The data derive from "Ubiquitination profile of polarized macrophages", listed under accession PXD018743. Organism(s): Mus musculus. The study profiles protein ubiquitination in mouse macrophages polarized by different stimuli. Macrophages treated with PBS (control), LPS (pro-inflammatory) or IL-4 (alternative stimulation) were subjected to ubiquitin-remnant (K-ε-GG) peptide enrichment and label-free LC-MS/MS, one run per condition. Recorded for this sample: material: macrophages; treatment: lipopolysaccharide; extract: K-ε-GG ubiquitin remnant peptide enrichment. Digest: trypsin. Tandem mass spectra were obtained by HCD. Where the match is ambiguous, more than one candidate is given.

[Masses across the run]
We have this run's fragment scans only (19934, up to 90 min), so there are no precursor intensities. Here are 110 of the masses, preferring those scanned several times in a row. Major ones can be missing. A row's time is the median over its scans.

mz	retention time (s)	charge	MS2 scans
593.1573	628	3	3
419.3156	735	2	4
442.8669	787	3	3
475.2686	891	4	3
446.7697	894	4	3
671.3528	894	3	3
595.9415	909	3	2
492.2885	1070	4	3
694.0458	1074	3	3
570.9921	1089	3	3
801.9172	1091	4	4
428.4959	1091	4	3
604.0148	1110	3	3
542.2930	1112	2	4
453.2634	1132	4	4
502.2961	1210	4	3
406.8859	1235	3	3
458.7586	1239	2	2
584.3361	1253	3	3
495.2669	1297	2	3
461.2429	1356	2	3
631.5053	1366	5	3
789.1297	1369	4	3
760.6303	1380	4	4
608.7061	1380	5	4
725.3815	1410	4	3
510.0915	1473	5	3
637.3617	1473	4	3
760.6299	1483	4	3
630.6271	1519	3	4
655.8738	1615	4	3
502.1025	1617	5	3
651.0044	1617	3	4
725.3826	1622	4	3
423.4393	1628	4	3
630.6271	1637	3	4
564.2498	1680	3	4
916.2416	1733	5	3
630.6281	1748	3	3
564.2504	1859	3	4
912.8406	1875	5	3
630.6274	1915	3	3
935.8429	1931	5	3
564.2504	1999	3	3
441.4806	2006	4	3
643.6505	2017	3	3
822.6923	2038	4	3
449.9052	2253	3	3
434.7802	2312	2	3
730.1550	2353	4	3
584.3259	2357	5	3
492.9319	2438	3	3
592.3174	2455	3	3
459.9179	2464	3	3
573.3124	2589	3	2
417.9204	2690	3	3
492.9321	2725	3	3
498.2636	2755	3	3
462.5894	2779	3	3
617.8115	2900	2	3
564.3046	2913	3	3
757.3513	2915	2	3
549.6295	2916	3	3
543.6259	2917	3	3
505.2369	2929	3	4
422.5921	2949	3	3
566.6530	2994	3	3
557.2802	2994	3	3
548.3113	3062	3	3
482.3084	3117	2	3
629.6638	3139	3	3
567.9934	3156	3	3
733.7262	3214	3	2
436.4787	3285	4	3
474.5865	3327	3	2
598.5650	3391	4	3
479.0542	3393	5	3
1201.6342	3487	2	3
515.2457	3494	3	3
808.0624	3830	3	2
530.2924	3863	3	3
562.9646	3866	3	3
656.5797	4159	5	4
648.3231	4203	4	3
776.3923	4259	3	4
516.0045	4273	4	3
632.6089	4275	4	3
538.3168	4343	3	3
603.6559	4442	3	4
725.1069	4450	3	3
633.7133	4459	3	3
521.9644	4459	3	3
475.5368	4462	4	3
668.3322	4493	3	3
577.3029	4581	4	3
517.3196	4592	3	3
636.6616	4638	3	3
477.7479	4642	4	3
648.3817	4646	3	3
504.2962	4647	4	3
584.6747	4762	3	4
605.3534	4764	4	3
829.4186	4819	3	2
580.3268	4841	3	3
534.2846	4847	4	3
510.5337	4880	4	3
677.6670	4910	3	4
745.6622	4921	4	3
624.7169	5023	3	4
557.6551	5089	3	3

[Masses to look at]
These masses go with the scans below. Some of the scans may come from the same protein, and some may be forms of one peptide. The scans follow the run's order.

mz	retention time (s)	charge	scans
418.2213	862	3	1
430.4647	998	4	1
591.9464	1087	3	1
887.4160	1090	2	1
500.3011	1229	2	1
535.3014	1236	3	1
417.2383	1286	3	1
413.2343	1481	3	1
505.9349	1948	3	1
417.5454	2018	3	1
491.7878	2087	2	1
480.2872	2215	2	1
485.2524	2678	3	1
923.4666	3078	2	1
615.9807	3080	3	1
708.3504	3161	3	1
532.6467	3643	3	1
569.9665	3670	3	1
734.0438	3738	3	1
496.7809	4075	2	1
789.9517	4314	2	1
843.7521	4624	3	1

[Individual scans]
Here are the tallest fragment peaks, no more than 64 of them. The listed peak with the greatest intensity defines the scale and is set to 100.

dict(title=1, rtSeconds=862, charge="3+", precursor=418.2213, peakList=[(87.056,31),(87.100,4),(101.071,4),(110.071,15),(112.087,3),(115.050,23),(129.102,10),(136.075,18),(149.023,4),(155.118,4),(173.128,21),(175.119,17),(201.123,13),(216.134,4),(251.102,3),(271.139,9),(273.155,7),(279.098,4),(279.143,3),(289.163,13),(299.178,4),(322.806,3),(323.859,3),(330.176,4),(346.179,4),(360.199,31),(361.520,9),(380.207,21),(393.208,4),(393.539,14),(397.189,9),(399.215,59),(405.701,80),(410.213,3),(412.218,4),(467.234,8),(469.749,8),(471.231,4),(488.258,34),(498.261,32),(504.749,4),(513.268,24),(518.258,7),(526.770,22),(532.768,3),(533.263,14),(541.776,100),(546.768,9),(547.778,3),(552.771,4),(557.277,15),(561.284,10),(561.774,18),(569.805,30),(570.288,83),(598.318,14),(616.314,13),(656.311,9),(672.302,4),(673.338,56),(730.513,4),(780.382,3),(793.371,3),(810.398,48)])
Fragment matches: [(570.288, "y9 2+"), (405.701, "y7 2+"), (673.338, "y6"), (810.398, "y7"), (488.258, "y4"), (360.199, "y3"), (87.056, "immonium N"), (526.770, "y8 2+"), (380.207, "int K(+114.04)H"), (173.128, "a2"), (561.774, "y9-NH3 2+"), (175.119, "y1"), (110.071, "immonium H"), (289.163, "y2"), (616.314, "y5"), (201.123, "b2"), (561.284, "y9-H2O 2+"), (656.311, "y6-NH3"), (397.189, "y7-NH3 2+"), (467.234, "int SK(+114.04)H"), (518.258, "y8-NH3 2+"), (101.071, "immonium Q"), (330.176, "int SK(+114.04)"), (471.231, "y4-NH3"), (412.218, "precursor-H2O 3+"), (793.371, "y7-NH3"), (112.087, "immonium R-NH3")]
Putative IDs:
- LSK(+114.04)HGQQANR (prob. 0.99)
Source protein: Amyloid protein-binding protein 2 (Appbp2, Q9DAX9)

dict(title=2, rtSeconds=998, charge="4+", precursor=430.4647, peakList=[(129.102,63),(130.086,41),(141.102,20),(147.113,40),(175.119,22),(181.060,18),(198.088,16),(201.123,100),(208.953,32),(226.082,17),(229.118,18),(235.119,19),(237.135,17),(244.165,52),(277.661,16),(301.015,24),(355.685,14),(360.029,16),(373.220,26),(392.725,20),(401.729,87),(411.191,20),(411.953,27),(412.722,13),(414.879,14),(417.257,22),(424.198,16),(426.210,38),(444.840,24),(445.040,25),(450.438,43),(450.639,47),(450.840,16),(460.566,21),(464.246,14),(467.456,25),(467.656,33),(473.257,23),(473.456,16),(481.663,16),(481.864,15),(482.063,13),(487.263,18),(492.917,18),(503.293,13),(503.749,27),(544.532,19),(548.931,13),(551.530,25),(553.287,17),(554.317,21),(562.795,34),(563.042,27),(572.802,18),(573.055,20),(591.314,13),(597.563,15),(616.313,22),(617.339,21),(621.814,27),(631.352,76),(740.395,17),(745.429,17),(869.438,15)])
Fragment matches: [(426.210, "precursor-NH3 4+"), (503.749, "y6 2+"), (621.814, "y8 2+"), (417.257, "y2"), (175.119, "y1"), (554.317, "y3"), (460.566, "y9 3+"), (492.917, "y10 3+"), (553.287, "y7 2+"), (226.082, "b2-NH3"), (740.395, "y4"), (277.661, "y3 2+"), (869.438, "y5"), (414.879, "y8 3+")]
Putative IDs:
- QNPHHVHEWHK(+114.04)R (prob. 0.99)
Source protein: Pre-mRNA-splicing factor SYF1 (Xab2, Q9DCD2)

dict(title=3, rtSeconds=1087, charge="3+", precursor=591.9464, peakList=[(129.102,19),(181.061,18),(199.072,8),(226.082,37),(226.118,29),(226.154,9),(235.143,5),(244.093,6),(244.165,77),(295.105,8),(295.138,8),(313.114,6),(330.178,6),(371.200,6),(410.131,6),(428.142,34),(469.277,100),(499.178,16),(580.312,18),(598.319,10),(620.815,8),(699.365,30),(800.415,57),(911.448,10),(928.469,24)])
Fragment matches: [(469.277, "y4"), (244.165, "y2"), (800.415, "y7"), (226.082, "b2-H2O"), (428.142, "b4-H2O"), (699.365, "y6"), (226.118, "int PQ"), (928.469, "y8"), (129.102, "y1-H2O"), (580.312, "y5-H2O"), (499.178, "b5-H2O"), (598.319, "y5"), (911.448, "y8-NH3"), (226.154, "y2-H2O"), (620.815, "y10-NH3 2+"), (244.093, "b2"), (330.178, "int SK(+114.04)"), (371.200, "int K(+114.04)Q"), (313.114, "b3-H2O"), (235.143, "y4 2+")]
Putative IDs:
- ENSDASK(+114.04)QTTEPQPK (prob. 0.99)
Source protein: Neutrophil cytosol factor 2 (Ncf2, O70145)

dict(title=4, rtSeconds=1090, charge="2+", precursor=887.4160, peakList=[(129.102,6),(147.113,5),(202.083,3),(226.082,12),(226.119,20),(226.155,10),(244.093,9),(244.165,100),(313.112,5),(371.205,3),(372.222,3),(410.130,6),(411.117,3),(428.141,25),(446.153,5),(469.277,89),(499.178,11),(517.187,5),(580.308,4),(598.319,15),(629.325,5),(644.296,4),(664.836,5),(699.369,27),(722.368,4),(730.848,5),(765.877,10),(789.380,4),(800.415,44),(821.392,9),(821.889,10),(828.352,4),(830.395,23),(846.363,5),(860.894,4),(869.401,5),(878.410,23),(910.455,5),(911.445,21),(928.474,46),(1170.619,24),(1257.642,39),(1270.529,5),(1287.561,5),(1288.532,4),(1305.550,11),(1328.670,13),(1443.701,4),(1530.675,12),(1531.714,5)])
Same neutral mass as scan 3, at another charge and at about the same time. Recurring here: scan 3's b2, y2, y4, y5, y6, y7 and y8.
Fragment matches: [(244.165, "y2"), (469.277, "y4"), (928.474, "y8"), (800.415, "y7"), (1257.642, "y10"), (699.369, "y6"), (428.141, "b4-H2O"), (1170.619, "y9"), (878.410, "precursor-H2O 2+"), (911.445, "y8-NH3"), (226.119, "int PQ"), (598.319, "y5"), (1328.670, "y11"), (1530.675, "b13"), (226.082, "b2-H2O"), (499.178, "b5-H2O"), (1305.550, "b11"), (765.877, "y13 2+"), (226.155, "y2-H2O"), (244.093, "b2"), (129.102, "y1-H2O"), (1287.561, "b11-H2O"), (313.112, "b3-H2O"), (629.325, "y10 2+"), (664.836, "y11 2+"), (446.153, "b4"), (846.363, "b7"), (517.187, "b5"), (147.113, "y1"), (910.455, "y8-H2O"), (1288.532, "b11-NH3"), (580.308, "y5-H2O"), (722.368, "y12 2+"), (1443.701, "y12"), (828.352, "b7-H2O"), (202.083, "int NS"), (371.205, "int K(+114.04)Q"), (372.222, "y3")]
Putative IDs:
- ENSDASK(+114.04)QTTEPQPK (prob. 0.99)
Source protein: Neutrophil cytosol factor 2 (Ncf2, O70145)

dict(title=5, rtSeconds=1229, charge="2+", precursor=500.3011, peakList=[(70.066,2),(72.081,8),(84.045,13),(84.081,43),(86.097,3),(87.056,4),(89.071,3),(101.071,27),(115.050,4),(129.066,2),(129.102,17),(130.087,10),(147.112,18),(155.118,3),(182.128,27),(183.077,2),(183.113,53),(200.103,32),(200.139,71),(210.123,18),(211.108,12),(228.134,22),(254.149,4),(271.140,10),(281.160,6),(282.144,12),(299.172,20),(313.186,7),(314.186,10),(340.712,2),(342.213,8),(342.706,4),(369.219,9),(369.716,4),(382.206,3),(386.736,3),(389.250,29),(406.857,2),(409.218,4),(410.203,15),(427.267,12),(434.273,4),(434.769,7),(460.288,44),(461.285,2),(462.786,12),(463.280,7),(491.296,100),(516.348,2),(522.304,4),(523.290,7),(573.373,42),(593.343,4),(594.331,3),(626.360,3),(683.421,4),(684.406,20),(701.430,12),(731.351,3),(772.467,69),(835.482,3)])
Fragment matches: [(491.296, "precursor-H2O 2+"), (200.139, "a2"), (772.467, "y6"), (460.288, "y3"), (84.081, "immonium K-NH3"), (573.373, "y4"), (200.103, "int AQ"), (389.250, "y2"), (101.071, "a1"), (228.134, "b2"), (684.406, "y5-NH3"), (299.172, "b3"), (210.123, "b2-H2O"), (147.112, "y1"), (129.102, "y1-H2O"), (410.203, "b4-NH3"), (84.045, "immonium Q-NH3"), (211.108, "b2-NH3"), (282.144, "b3-NH3"), (701.430, "y5"), (427.267, "int LAK(+114.04)"), (130.087, "y1-NH3"), (72.081, "immonium V"), (313.186, "int AQL"), (523.290, "b5-NH3"), (281.160, "b3-H2O"), (409.218, "b4-H2O"), (342.706, "y5-NH3 2+"), (593.343, "b6-H2O"), (522.304, "b5-H2O"), (86.097, "immonium L/I"), (835.482, "b7-H2O"), (386.736, "y6 2+"), (594.331, "b6-NH3")]
Putative IDs:
- QVAQLAK(+114.04)K (prob. 0.99)
Source protein: Neutrophil cytosol factor 2 (Ncf2, O70145)

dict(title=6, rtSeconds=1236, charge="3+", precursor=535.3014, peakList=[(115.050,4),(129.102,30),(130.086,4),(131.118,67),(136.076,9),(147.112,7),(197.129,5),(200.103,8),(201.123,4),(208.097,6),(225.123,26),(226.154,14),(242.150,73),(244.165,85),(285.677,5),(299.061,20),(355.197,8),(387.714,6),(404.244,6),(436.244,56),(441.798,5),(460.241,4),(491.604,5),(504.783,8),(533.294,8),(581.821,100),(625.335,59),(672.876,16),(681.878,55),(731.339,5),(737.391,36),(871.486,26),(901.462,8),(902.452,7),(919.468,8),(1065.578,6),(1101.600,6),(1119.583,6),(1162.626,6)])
Fragment matches: [(581.821, "y9 2+"), (244.165, "y2"), (242.150, "b2"), (625.335, "y10 2+"), (681.878, "y11 2+"), (737.391, "y12-NH3 2+"), (129.102, "y1-H2O"), (225.123, "b2-NH3"), (672.876, "y11-H2O 2+"), (226.154, "y2-H2O"), (504.783, "y7 2+"), (533.294, "y8 2+"), (355.197, "y3-H2O"), (147.112, "y1"), (1162.626, "y9"), (1065.578, "y8"), (201.123, "int LS"), (130.086, "y1-NH3")]
Putative IDs:
- LQLSPGHK(+114.04)QKEPK (prob. 0.70)
- LQLSPGHKQK(+114.04)EPK (prob. 0.30)
Localization is not certain.
Source protein: Neutrophil cytosol factor 2 (Ncf2, O70145)

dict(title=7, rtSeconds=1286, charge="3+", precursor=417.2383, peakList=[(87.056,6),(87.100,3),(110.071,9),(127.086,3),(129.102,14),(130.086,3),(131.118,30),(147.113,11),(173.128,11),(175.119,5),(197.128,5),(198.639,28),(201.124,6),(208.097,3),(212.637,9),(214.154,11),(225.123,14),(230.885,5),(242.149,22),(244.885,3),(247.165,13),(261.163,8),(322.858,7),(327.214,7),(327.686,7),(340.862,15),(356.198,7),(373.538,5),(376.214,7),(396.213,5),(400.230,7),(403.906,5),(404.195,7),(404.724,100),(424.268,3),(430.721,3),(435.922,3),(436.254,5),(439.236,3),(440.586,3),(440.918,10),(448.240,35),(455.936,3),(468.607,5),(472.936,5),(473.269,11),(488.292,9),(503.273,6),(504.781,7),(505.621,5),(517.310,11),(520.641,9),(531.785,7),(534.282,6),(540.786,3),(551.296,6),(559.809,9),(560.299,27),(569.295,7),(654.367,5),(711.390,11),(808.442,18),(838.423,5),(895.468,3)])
Fragment matches: [(404.724, "y6 2+"), (448.240, "y7 2+"), (560.299, "y9-NH3 2+"), (242.149, "b2"), (808.442, "y6"), (225.123, "b2-NH3"), (129.102, "y1-H2O"), (711.390, "y5"), (147.113, "y1"), (173.128, "int LS-CO"), (517.310, "y3"), (214.154, "a2"), (559.809, "y9-H2O 2+"), (110.071, "immonium H"), (356.198, "y5 2+"), (327.686, "y4 2+"), (504.781, "y8 2+"), (201.124, "int LS"), (654.367, "y4"), (396.213, "y6-NH3 2+"), (895.468, "y7"), (439.236, "y7-H2O 2+"), (130.086, "y1-NH3")]
Putative IDs:
- LQLSPGHK(+114.04)QK (prob. 0.99)
Source protein: Neutrophil cytosol factor 2 (Ncf2, O70145)

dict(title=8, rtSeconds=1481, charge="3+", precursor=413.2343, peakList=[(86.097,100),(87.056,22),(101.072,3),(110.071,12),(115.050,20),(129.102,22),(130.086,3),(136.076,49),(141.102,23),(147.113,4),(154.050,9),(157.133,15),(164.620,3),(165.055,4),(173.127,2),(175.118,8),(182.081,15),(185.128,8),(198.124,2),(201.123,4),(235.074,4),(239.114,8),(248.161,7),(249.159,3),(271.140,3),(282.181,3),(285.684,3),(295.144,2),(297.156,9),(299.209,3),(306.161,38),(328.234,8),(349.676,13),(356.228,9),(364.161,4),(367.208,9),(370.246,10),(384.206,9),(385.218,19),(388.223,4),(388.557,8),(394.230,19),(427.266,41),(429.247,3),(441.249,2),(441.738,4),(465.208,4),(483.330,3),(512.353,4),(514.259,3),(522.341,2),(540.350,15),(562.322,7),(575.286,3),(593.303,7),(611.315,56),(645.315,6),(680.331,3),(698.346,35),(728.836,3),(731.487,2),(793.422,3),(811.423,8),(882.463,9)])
Fragment matches: [(86.097, "immonium L/I"), (611.315, "y5"), (427.266, "b3"), (306.161, "y5 2+"), (698.346, "y6"), (129.102, "y1-H2O"), (385.218, "y3"), (540.350, "b4"), (157.133, "int LA-CO"), (349.676, "y6 2+"), (110.071, "immonium H"), (367.208, "y3-H2O"), (356.228, "b2"), (882.463, "y8"), (297.156, "y5-H2O 2+"), (328.234, "a2"), (185.128, "int LA"), (811.423, "y7"), (239.114, "int HT"), (593.303, "y5-H2O"), (248.161, "y2"), (465.208, "int PEHT"), (147.113, "y1"), (201.123, "int LS"), (364.161, "int PEH"), (441.738, "y8 2+"), (512.353, "a4"), (514.259, "y4"), (680.331, "y6-H2O"), (130.086, "y1-NH3"), (793.422, "y7-H2O"), (522.341, "b4-H2O"), (173.127, "int LS-CO")]
Putative IDs:
- K(+114.04)LALSPEHTK (prob. 0.99)
Source protein: Neutrophil cytosol factor 2 (Ncf2, O70145)

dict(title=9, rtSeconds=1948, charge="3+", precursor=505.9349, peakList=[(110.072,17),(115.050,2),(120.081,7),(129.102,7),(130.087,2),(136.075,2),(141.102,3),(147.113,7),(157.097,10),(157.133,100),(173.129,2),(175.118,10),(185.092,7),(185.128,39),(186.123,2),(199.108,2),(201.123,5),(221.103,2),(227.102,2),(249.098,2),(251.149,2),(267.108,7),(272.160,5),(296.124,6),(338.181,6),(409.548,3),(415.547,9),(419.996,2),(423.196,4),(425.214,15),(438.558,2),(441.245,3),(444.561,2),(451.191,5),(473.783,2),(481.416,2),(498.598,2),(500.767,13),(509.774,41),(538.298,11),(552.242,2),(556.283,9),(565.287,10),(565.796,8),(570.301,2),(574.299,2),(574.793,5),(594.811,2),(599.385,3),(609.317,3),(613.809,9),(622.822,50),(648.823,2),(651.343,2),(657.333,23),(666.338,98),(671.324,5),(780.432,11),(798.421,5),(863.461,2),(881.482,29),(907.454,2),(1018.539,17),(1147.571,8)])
Fragment matches: [(157.133, "a2"), (666.338, "y10 2+"), (622.822, "y9 2+"), (509.774, "y7 2+"), (185.128, "b2"), (881.482, "y6"), (657.333, "y10-H2O 2+"), (1018.539, "y7"), (110.072, "immonium H"), (425.214, "y3"), (500.767, "y7-H2O 2+"), (538.298, "y4"), (780.432, "y5"), (565.287, "y8-H2O 2+"), (175.118, "y1"), (157.097, "int SP-CO"), (415.547, "y9 3+"), (267.108, "int EH"), (185.092, "int SP"), (338.181, "y2"), (451.191, "int SPEH"), (272.160, "b3"), (201.123, "int LS"), (441.245, "y6 2+"), (249.098, "int EH-H2O"), (574.299, "y8 2+"), (444.561, "y10 3+"), (199.108, "int PE-CO"), (136.075, "immonium Y"), (173.129, "int LS-CO"), (227.102, "int PE")]
Putative IDs:
- ALSPEHTK(+114.04)LSYR (prob. 0.99)
Source protein: Neutrophil cytosol factor 2 (Ncf2, O70145)

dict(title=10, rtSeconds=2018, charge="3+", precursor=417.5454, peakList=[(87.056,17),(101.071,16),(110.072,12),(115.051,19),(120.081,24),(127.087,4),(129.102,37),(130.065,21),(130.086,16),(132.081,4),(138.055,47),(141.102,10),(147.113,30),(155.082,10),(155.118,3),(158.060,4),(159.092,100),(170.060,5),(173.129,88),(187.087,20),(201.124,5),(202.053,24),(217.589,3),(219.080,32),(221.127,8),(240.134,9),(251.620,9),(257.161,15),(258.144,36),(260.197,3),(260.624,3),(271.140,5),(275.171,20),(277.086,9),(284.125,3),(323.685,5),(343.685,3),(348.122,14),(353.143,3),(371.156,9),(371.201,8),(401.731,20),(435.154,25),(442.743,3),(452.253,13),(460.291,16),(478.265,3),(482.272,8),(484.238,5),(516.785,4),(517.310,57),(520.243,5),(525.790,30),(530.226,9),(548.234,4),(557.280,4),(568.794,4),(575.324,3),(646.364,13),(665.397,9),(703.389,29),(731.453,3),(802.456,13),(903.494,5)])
Fragment matches: [(159.092, "immonium W"), (517.310, "y3"), (129.102, "y1-H2O"), (258.144, "y2-NH3"), (219.080, "b2"), (147.113, "y1"), (703.389, "y4"), (435.154, "b4"), (275.171, "y2"), (130.086, "y1-NH3"), (101.071, "immonium Q"), (257.161, "y2-H2O"), (348.122, "b3"), (452.253, "y6 2+"), (155.082, "b2-CH4SO"), (371.156, "b4-CH4SO"), (530.226, "b5-H2O"), (484.238, "b5-CH4SO"), (520.243, "a5"), (903.494, "y6"), (557.280, "int WK(+114.04)Q"), (548.234, "b5"), (284.125, "b3-CH4SO"), (343.685, "y4-NH3 2+")]
Putative IDs:
- AM(+15.99)ESIWK(+114.04)QK (prob. 0.99)
Source protein: Neutrophil cytosol factor 2 (Ncf2, O70145)

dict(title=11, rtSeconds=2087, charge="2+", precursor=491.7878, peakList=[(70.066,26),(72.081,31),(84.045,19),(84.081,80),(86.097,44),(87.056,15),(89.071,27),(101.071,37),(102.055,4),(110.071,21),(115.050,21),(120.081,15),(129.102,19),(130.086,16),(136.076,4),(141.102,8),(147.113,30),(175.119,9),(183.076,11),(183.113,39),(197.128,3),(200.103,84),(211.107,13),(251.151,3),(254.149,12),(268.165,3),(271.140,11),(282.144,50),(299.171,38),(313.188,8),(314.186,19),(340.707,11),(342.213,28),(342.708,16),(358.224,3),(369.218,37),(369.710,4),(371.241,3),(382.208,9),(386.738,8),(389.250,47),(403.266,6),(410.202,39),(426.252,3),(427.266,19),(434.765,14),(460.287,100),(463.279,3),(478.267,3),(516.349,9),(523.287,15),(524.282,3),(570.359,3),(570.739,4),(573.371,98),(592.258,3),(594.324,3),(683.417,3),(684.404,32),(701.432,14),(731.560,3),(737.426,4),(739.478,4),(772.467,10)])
Compared with scan 5, the neutral mass is about 17.03 Da lighter. Shared peaks include scan 5's y1, y2, y3, y4, y5, y6 and y6 2+. Moved by the same mass: scan 5's b2 to 211.107, b3 to 282.144.
Fragment matches: [(460.287, "y3"), (573.371, "y4"), (200.103, "int AQ"), (84.081, "immonium K-NH3"), (282.144, "b3"), (389.250, "y2"), (86.097, "immonium L/I"), (410.202, "b4"), (183.113, "a2"), (299.171, "int VAQ"), (101.071, "immonium Q"), (684.404, "y5-NH3"), (72.081, "immonium V"), (147.113, "y1"), (427.266, "int LAK(+114.04)"), (129.102, "y1-H2O"), (84.045, "a1"), (342.708, "y5-NH3 2+"), (130.086, "y1-NH3"), (523.287, "b5"), (701.432, "y5"), (211.107, "b2"), (254.149, "a3"), (772.467, "y6"), (382.208, "a4"), (386.738, "y6 2+"), (313.188, "int AQL"), (371.241, "y2-H2O"), (594.324, "b6")]
Putative IDs:
- (-17.03)-QVAQLAK(+114.04)K (prob. 0.99)
Source protein: Neutrophil cytosol factor 2 (Ncf2, O70145)

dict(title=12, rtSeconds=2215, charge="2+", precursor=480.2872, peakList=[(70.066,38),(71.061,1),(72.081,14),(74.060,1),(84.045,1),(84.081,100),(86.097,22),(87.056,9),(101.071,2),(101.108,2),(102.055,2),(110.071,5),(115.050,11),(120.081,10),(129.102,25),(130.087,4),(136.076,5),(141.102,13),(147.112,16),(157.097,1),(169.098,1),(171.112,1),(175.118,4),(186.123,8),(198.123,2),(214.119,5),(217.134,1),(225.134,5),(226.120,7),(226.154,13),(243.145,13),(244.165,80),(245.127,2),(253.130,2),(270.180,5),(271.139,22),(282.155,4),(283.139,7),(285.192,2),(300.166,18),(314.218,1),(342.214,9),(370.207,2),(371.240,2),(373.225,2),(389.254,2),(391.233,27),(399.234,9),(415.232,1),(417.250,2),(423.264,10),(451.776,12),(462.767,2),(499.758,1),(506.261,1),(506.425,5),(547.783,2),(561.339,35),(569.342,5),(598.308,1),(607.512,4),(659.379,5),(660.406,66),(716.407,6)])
Fragment matches: [(84.081, "immonium K-NH3"), (244.165, "y2"), (660.406, "y6"), (70.066, "immonium P"), (561.339, "y5"), (391.233, "y3"), (129.102, "y1-H2O"), (86.097, "immonium L/I"), (300.166, "b2"), (147.112, "y1"), (72.081, "immonium V"), (226.154, "y2-H2O"), (451.776, "y7 2+"), (120.081, "immonium F"), (399.234, "b3"), (342.214, "int K(+114.04)V"), (283.139, "b2-NH3"), (716.407, "b6"), (270.180, "int VGI"), (569.342, "b5"), (282.155, "b2-H2O"), (130.087, "y1-NH3"), (101.108, "immonium K"), (371.240, "a3"), (245.127, "int FP"), (417.250, "int VGIF"), (373.225, "y3-H2O"), (171.112, "int GI"), (415.232, "int GIFP"), (157.097, "int VG"), (314.218, "int K(+114.04)V-CO"), (217.134, "int FP-CO")]
Putative IDs:
- GK(+114.04)VGIFPK (prob. 0.99)
Source protein: Neutrophil cytosol factor 2 (Ncf2, O70145)

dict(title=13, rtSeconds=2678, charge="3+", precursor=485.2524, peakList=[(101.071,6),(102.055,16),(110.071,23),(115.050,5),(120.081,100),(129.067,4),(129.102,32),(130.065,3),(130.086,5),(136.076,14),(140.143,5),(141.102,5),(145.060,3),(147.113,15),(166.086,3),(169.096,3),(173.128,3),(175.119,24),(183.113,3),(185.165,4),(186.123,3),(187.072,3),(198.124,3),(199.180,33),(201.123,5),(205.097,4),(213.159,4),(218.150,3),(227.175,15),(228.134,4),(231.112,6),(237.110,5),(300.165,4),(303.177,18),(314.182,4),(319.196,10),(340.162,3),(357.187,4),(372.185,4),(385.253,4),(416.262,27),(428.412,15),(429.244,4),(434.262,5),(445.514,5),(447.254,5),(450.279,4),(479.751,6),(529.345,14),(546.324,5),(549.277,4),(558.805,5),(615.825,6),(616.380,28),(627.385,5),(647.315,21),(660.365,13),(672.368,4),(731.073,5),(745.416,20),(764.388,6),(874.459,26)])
Fragment matches: [(120.081, "immonium F"), (129.102, "y1-H2O"), (647.315, "b5"), (102.055, "immonium E"), (147.113, "y1"), (660.365, "y6"), (319.196, "y3"), (101.071, "immonium Q"), (201.123, "y2-NH3"), (546.324, "y5"), (447.254, "y4"), (130.086, "y1-NH3"), (429.244, "y4-H2O"), (314.182, "b2"), (218.150, "y2")]
Putative IDs:
- K(+114.04)AFGEFNVQTAK (prob. 0.99)
Source protein: Amyloid protein-binding protein 2 (Appbp2, Q9DAX9)

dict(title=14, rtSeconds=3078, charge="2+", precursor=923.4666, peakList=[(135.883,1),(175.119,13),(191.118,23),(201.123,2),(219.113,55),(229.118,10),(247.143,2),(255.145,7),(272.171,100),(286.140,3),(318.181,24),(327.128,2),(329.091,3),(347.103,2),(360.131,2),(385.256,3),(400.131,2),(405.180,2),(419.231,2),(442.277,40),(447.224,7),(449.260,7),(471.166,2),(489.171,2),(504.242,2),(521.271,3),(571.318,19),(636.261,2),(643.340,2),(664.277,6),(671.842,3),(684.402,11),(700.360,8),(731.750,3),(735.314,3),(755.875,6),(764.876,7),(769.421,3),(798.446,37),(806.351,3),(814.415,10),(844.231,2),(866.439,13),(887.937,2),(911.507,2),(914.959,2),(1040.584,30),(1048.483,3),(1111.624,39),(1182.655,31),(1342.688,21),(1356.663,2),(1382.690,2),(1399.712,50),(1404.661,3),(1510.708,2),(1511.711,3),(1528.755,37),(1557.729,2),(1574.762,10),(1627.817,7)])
Fragment matches: [(272.171, "y2"), (219.113, "b2"), (1399.712, "y12"), (442.277, "y4"), (1111.624, "y9"), (798.446, "y7"), (1528.755, "y13"), (1182.655, "y10"), (1040.584, "y8"), (318.181, "b3"), (191.118, "a2"), (1342.688, "y11"), (571.318, "y5"), (175.119, "y1"), (684.402, "y6"), (1574.762, "b14"), (229.118, "int VE"), (814.415, "y14 2+"), (700.360, "y12 2+"), (255.145, "y2-NH3"), (764.876, "y13 2+"), (1627.817, "y14"), (447.224, "b4"), (755.875, "y13-H2O 2+"), (664.277, "b6"), (385.256, "y3"), (806.351, "b8"), (286.140, "int VEG"), (735.314, "b7"), (1404.661, "b12"), (1048.483, "b9"), (329.091, "int EGC(+57.02)-H2O"), (671.842, "y11 2+"), (1511.711, "y13-NH3"), (1557.729, "b14-NH3"), (347.103, "int EGC(+57.02)"), (504.242, "b5"), (419.231, "a4"), (914.959, "precursor-NH3 2+"), (1382.690, "y12-NH3"), (201.123, "int VE-CO"), (247.143, "int FV"), (360.131, "int GC(+57.02)AA")]
Putative IDs:
- AFVEGC(+57.02)AAK(+114.04)NLEGIPR (prob. 0.99)
Source protein: Neutrophil cytosol factor 2 (Ncf2, O70145)

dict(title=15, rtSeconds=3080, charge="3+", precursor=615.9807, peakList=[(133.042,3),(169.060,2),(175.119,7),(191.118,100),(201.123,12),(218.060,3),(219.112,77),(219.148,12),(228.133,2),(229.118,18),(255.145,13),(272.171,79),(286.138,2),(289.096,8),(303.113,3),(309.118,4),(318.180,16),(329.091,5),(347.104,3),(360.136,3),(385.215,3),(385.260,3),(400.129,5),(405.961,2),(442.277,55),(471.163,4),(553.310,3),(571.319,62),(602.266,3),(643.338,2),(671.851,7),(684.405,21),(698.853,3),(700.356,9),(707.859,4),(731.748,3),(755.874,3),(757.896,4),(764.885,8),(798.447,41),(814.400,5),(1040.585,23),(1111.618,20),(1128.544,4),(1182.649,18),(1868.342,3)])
Same neutral mass as scan 14, in a different charge state and at about the same time. Shared peaks include that scan's y6, y7, y8, y9, y10, y11 2+, y12 2+ and y13 2+.
Fragment matches: [(191.118, "a2"), (272.171, "y2"), (219.112, "b2"), (571.319, "y5"), (442.277, "y4"), (798.447, "y7"), (1040.585, "y8"), (684.405, "y6"), (1111.618, "y9"), (229.118, "int VE"), (1182.649, "y10"), (318.180, "b3"), (255.145, "y2-NH3"), (201.123, "int VE-CO"), (700.356, "y12 2+"), (289.096, "int GC(+57.02)A"), (764.885, "y13 2+"), (671.851, "y11 2+"), (175.119, "y1"), (329.091, "int EGC(+57.02)-H2O"), (133.042, "immonium C(cam)"), (360.136, "int GC(+57.02)AA"), (385.260, "y3"), (303.113, "int C(+57.02)AA"), (553.310, "y5-H2O"), (347.104, "int EGC(+57.02)"), (218.060, "int GC(+57.02)"), (755.874, "y13-H2O 2+"), (228.133, "int NL"), (286.138, "int VEG")]
Putative IDs:
- AFVEGC(+57.02)AAK(+114.04)NLEGIPR (prob. 0.99)
Source protein: Neutrophil cytosol factor 2 (Ncf2, O70145)

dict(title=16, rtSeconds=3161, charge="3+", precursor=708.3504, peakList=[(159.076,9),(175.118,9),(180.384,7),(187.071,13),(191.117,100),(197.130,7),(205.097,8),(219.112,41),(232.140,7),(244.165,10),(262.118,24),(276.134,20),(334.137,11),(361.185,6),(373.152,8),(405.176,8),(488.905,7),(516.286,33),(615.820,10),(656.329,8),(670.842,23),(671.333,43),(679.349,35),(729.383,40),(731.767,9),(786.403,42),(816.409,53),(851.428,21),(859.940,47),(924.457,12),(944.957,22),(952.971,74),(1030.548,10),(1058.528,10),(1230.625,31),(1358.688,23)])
Fragment matches: [(191.117, "a2"), (952.971, "y16 2+"), (816.409, "y7"), (859.940, "y14 2+"), (671.333, "y11-NH3 2+"), (786.403, "y13 2+"), (219.112, "b2"), (729.383, "y12 2+"), (679.349, "y6"), (516.286, "y5"), (1230.625, "y10"), (262.118, "int FN"), (670.842, "y11-H2O 2+"), (1358.688, "y11"), (851.428, "y14-NH3 2+"), (276.134, "b3"), (187.071, "int GE"), (924.457, "y15 2+"), (334.137, "int FGE"), (615.820, "y10 2+"), (159.076, "int GE-CO"), (175.118, "y1"), (205.097, "int FG"), (405.176, "b4"), (232.140, "y2"), (361.185, "int FNV")]
Putative IDs:
- AFGEFNVQTAK(+114.04)HYGNLGR (prob. 0.99)
Source protein: Amyloid protein-binding protein 2 (Appbp2, Q9DAX9)

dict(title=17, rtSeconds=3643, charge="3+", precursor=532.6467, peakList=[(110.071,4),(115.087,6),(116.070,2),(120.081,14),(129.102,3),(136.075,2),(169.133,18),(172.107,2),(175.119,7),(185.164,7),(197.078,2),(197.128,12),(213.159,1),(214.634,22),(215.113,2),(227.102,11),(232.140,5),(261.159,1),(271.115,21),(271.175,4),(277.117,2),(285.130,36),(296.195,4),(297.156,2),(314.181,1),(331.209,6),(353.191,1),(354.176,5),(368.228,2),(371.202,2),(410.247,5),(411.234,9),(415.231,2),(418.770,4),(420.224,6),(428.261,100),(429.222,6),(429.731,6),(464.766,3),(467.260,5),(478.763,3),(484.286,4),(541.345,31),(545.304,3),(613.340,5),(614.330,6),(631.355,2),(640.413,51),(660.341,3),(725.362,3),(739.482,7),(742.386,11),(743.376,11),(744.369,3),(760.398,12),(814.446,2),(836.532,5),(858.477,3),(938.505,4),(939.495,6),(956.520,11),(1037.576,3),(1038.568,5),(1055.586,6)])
Fragment matches: [(428.261, "y4"), (640.413, "y6"), (541.345, "y5"), (214.634, "y4 2+"), (169.133, "int PV-CO"), (120.081, "immonium F"), (760.398, "b5"), (197.128, "int PV"), (742.386, "b5-H2O"), (227.102, "int EP"), (956.520, "b7"), (743.376, "b5-NH3"), (411.234, "y4-NH3"), (175.119, "y1"), (185.164, "int VI-CO"), (739.482, "y7"), (331.209, "y3"), (1055.586, "b8"), (420.224, "b6-H2O 2+"), (939.495, "b7-NH3"), (614.330, "b4-NH3"), (354.176, "b2-NH3"), (836.532, "y8"), (410.247, "y4-H2O"), (232.140, "y2"), (467.260, "b3-NH3"), (1038.568, "b8-NH3"), (613.340, "b4-H2O"), (296.195, "int PVV"), (484.286, "b3"), (938.505, "b7-H2O"), (271.175, "y5 2+"), (418.770, "y8 2+"), (478.763, "b7 2+"), (1037.576, "b8-H2O"), (371.202, "b2"), (277.117, "int FE"), (215.113, "y2-NH3"), (631.355, "b4"), (213.159, "int VI"), (261.159, "int LF"), (314.181, "y3-NH3"), (353.191, "b2-H2O")]
Putative IDs:
- QK(+114.04)LFEPVVIPVGR (prob. 0.99)
Source protein: Neutrophil cytosol factor 2 (Ncf2, O70145)

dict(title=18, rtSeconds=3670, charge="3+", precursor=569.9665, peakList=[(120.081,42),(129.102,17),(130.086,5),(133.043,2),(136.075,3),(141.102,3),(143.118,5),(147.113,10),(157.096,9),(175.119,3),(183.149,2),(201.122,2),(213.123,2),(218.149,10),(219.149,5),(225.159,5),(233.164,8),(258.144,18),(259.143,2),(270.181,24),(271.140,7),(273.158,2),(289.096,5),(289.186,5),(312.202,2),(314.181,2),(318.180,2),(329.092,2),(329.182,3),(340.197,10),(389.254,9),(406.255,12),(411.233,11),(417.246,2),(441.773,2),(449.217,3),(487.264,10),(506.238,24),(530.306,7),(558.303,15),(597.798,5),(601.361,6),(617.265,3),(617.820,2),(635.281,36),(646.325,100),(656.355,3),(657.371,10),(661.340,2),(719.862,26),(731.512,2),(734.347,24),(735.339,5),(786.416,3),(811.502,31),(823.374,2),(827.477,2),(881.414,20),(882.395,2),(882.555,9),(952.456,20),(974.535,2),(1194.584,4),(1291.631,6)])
Fragment matches: [(646.325, "y11 2+"), (120.081, "immonium F"), (635.281, "y6"), (719.862, "y12 2+"), (734.347, "y7"), (506.238, "y5"), (270.181, "b3"), (881.414, "y8"), (952.456, "y9"), (129.102, "a2"), (558.303, "int FPK(+114.04)A"), (411.233, "int PK(+114.04)A"), (487.264, "int FPK(+114.04)"), (147.113, "y1"), (340.197, "int PK(+114.04)"), (218.149, "y2"), (657.371, "int PK(+114.04)AFV"), (389.254, "a4"), (157.096, "b2"), (1291.631, "y11"), (130.086, "y1-NH3"), (289.186, "y3"), (597.798, "y10 2+"), (289.096, "int GC(+57.02)A"), (1194.584, "y10"), (617.265, "y6-H2O"), (786.416, "int PK(+114.04)AFVE"), (449.217, "y4"), (133.043, "immonium C(cam)"), (312.202, "int PK(+114.04)-CO"), (318.180, "int GIF"), (974.535, "b8"), (201.122, "y2-NH3"), (827.477, "b7"), (417.246, "b4"), (314.181, "int K(+114.04)A")]
Putative IDs:
- VGIFPK(+114.04)AFVEGC(+57.02)AAK (prob. 0.99)
Source protein: Neutrophil cytosol factor 2 (Ncf2, O70145)

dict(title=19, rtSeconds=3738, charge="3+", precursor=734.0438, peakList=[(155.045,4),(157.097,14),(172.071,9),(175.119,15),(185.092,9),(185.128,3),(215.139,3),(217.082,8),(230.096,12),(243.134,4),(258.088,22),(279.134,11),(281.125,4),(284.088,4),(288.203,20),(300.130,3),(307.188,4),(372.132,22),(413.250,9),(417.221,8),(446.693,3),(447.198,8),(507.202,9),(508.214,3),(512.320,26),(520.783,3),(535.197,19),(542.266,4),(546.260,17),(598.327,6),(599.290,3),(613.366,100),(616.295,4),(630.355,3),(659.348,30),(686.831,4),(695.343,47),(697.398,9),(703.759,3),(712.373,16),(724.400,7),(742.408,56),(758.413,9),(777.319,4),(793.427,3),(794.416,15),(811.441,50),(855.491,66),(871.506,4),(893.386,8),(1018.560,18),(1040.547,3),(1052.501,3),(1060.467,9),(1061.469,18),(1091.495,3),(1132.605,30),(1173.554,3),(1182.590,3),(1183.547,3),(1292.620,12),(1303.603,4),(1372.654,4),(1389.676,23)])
Fragment matches: [(613.366, "y5"), (855.491, "y7"), (742.408, "y6"), (811.441, "b7"), (695.343, "y11 2+"), (1132.605, "y9"), (512.320, "int K(+114.04)GLV"), (1389.676, "y11"), (258.088, "int PC(+57.02)"), (372.132, "int PC(+57.02)N"), (288.203, "y2"), (535.197, "int PC(+57.02)NY"), (1018.560, "y8"), (712.373, "b6"), (794.416, "b7-NH3"), (175.119, "y1"), (1292.620, "y10"), (230.096, "int PC(+57.02)-CO"), (172.071, "b2"), (413.250, "int K(+114.04)GL"), (724.400, "y6-H2O"), (1372.654, "y11-NH3"), (155.045, "b2-NH3"), (686.831, "y11-NH3 2+"), (777.319, "int PC(+57.02)NYLE"), (307.188, "y5 2+"), (542.266, "b4"), (243.134, "int LE"), (793.427, "b7-H2O"), (599.290, "b5"), (215.139, "int LE-CO"), (300.130, "b3")]
Putative IDs:
- NGQK(+114.04)GLVPC(+57.02)NYLEPVELR (prob. 0.99)
Source protein: Neutrophil cytosol factor 2 (Ncf2, O70145)

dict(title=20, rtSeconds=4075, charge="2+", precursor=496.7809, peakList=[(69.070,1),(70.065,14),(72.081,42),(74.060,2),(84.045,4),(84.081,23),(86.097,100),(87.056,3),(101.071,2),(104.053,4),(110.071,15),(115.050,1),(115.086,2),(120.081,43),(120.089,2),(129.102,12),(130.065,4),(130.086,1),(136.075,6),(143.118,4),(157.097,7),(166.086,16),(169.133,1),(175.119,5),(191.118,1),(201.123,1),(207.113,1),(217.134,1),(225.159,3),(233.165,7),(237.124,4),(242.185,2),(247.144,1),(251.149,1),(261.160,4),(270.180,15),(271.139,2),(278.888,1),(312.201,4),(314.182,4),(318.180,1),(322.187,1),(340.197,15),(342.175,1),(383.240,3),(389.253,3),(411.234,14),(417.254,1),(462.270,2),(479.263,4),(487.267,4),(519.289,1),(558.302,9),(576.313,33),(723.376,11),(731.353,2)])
Against scan 18, this peptide measures about 715.33 Da lighter. Shared peaks include scan 18's b2, b3 and b4. Shifted by that mass: scan 18's y8 to 166.086 (y1 here), y9 to 237.124 (y2 here), y10 to 479.263 (y3 here), y11 to 576.313 (y4 here).
Fragment matches: [(86.097, "immonium L/I"), (120.081, "immonium F"), (72.081, "immonium V"), (576.313, "y4"), (166.086, "y1"), (270.180, "b3"), (340.197, "int PK(+114.04)"), (70.065, "immonium P"), (411.234, "int PK(+114.04)A"), (129.102, "a2"), (723.376, "y5"), (558.302, "y4-H2O"), (157.097, "b2"), (233.165, "int IF-CO"), (487.267, "int FPK(+114.04)"), (312.201, "int PK(+114.04)-CO"), (237.124, "y2"), (314.182, "int K(+114.04)A"), (261.160, "int IF"), (479.263, "y3"), (389.253, "a4"), (242.185, "a3"), (417.254, "b4"), (318.180, "int GIF")]
Putative IDs:
- VGIFPK(+114.04)AF (prob. 0.99)
Source protein: Neutrophil cytosol factor 2 (Ncf2, O70145)

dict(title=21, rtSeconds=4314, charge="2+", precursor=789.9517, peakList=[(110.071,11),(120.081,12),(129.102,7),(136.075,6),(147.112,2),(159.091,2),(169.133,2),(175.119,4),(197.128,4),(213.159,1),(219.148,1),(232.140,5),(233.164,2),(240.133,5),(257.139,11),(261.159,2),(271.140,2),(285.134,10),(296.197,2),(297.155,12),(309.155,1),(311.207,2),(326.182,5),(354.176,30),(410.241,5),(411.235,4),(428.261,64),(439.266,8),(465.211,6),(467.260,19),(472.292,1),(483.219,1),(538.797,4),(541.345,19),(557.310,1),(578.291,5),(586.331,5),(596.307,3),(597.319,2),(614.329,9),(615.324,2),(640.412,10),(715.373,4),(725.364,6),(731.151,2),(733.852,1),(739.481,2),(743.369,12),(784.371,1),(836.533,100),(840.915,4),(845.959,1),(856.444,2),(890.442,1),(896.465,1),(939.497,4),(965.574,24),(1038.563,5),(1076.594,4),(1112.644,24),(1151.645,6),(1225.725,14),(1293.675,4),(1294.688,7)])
Against scan 17, this peptide measures about 17.03 Da lighter. The peaks in common include that scan's y1, y2, y4, y5, y6, y7 and y8. Shifted by that mass: that scan's b2 to 354.176, b3 to 467.260, b4 to 614.329, b5 to 743.369, b7 to 939.497.
Fragment matches: [(836.533, "y8"), (428.261, "y4"), (354.176, "b2"), (1112.644, "y10"), (965.574, "y9"), (541.345, "y5"), (467.260, "b3"), (1225.725, "y11"), (120.081, "immonium F"), (743.369, "b5"), (640.412, "y6"), (614.329, "b4"), (439.266, "a3"), (725.364, "b5-H2O"), (1151.645, "b9"), (232.140, "y2"), (586.331, "a4"), (326.182, "a2"), (1038.563, "b8"), (175.119, "y1"), (197.128, "int PV"), (411.235, "y4-NH3"), (715.373, "a5"), (939.497, "b7"), (739.481, "y7"), (233.164, "int LF-CO"), (296.197, "int PVV"), (261.159, "int LF"), (169.133, "int PV-CO"), (213.159, "int VI")]
Putative IDs:
- (-17.03)-QK(+114.04)LFEPVVIPVGR (prob. 0.99)
Source protein: Neutrophil cytosol factor 2 (Ncf2, O70145)

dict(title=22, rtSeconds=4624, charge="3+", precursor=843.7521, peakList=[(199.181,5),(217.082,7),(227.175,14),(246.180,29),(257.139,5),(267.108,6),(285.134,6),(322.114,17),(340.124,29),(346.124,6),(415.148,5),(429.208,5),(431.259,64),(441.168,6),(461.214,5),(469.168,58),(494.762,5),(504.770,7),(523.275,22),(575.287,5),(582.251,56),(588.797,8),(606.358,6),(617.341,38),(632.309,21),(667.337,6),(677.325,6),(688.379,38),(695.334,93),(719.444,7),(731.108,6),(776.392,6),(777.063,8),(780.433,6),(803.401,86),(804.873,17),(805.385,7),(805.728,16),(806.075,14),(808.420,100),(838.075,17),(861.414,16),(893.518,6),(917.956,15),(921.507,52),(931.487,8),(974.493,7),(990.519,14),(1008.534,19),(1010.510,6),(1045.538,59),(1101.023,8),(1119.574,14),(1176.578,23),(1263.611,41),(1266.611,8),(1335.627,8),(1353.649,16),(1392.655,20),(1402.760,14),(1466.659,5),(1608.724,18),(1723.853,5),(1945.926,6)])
Fragment matches: [(808.420, "b7"), (695.334, "b6"), (803.401, "y7"), (431.259, "y4"), (1045.538, "y8"), (469.168, "b4"), (582.251, "b5"), (921.507, "b8"), (1263.611, "y10"), (688.379, "y6"), (617.341, "y5"), (246.180, "y2"), (340.124, "b3"), (1176.578, "y9"), (523.275, "y8 2+"), (632.309, "y10 2+"), (1392.655, "y11"), (1008.534, "b9"), (1608.724, "y13"), (838.075, "precursor-NH3 3+"), (804.873, "y13 2+"), (322.114, "b3-H2O"), (861.414, "y14 2+"), (1353.649, "b12"), (917.956, "y15 2+"), (1119.574, "b10-H2O"), (227.175, "int LL"), (990.519, "b9-H2O"), (1266.611, "b11"), (588.797, "y9 2+"), (1335.627, "b12-H2O"), (217.082, "int SE"), (974.493, "y16 2+"), (504.770, "b9 2+"), (667.337, "a6"), (677.325, "b12 2+"), (267.108, "int HE"), (441.168, "a4"), (776.392, "y19 3+"), (346.124, "int SEE"), (199.181, "int LL-CO"), (429.208, "int K(+114.04)DA"), (461.214, "int SMK(+114.04)")]
Putative IDs:
- DSHELLLLSEESMK(+114.04)DAWGQVK (prob. 0.90)
Source protein: Neutrophil cytosol factor 2 (Ncf2, O70145)

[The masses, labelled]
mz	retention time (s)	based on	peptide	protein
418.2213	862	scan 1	LSK(+114.04)HGQQANR	Appbp2
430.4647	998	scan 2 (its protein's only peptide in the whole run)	QNPHHVHEWHK(+114.04)R	Xab2 (rests on one peptide)
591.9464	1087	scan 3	ENSDASK(+114.04)QTTEPQPK	Ncf2
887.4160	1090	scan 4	ENSDASK(+114.04)QTTEPQPK	Ncf2
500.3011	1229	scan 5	QVAQLAK(+114.04)K	Ncf2
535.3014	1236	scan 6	LQLSPGHK(+114.04)QKEPK (site uncertain)	Ncf2
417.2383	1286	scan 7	LQLSPGHK(+114.04)QK	Ncf2
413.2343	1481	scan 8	K(+114.04)LALSPEHTK	Ncf2
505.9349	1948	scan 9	ALSPEHTK(+114.04)LSYR	Ncf2
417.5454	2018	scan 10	AM(+15.99)ESIWK(+114.04)QK	Ncf2
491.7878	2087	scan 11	(-17.03)-QVAQLAK(+114.04)K	Ncf2
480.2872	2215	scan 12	GK(+114.04)VGIFPK	Ncf2
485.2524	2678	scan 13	K(+114.04)AFGEFNVQTAK	Appbp2
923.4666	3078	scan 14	AFVEGC(+57.02)AAK(+114.04)NLEGIPR	Ncf2
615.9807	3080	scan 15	AFVEGC(+57.02)AAK(+114.04)NLEGIPR	Ncf2
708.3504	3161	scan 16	AFGEFNVQTAK(+114.04)HYGNLGR	Appbp2
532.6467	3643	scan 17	QK(+114.04)LFEPVVIPVGR	Ncf2
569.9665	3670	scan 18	VGIFPK(+114.04)AFVEGC(+57.02)AAK	Ncf2
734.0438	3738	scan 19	NGQK(+114.04)GLVPC(+57.02)NYLEPVELR	Ncf2
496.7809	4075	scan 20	VGIFPK(+114.04)AF	Ncf2
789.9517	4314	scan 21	(-17.03)-QK(+114.04)LFEPVVIPVGR	Ncf2
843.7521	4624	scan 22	DSHELLLLSEESMK(+114.04)DAWGQVK	Ncf2

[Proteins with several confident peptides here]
- Scans 1, 13 and 16: 3 peptides of Amyloid protein-binding protein 2 (Appbp2, Q9DAX9). These scans cover residues 196-205 and 419-437 of its 585 residues.
- Scans 3, 4, 5, 6, 7, 8, 9, 10, 11, 12, 14, 15, 17, 18, 19, 20, 21 and 22: 14 peptides of Neutrophil cytosol factor 2 (Ncf2, O70145). These scans cover residues 162-181, 189-196, 283-300, 329-341, 381-394, 397-417, 442-456 and 500-523 of its 525 residues.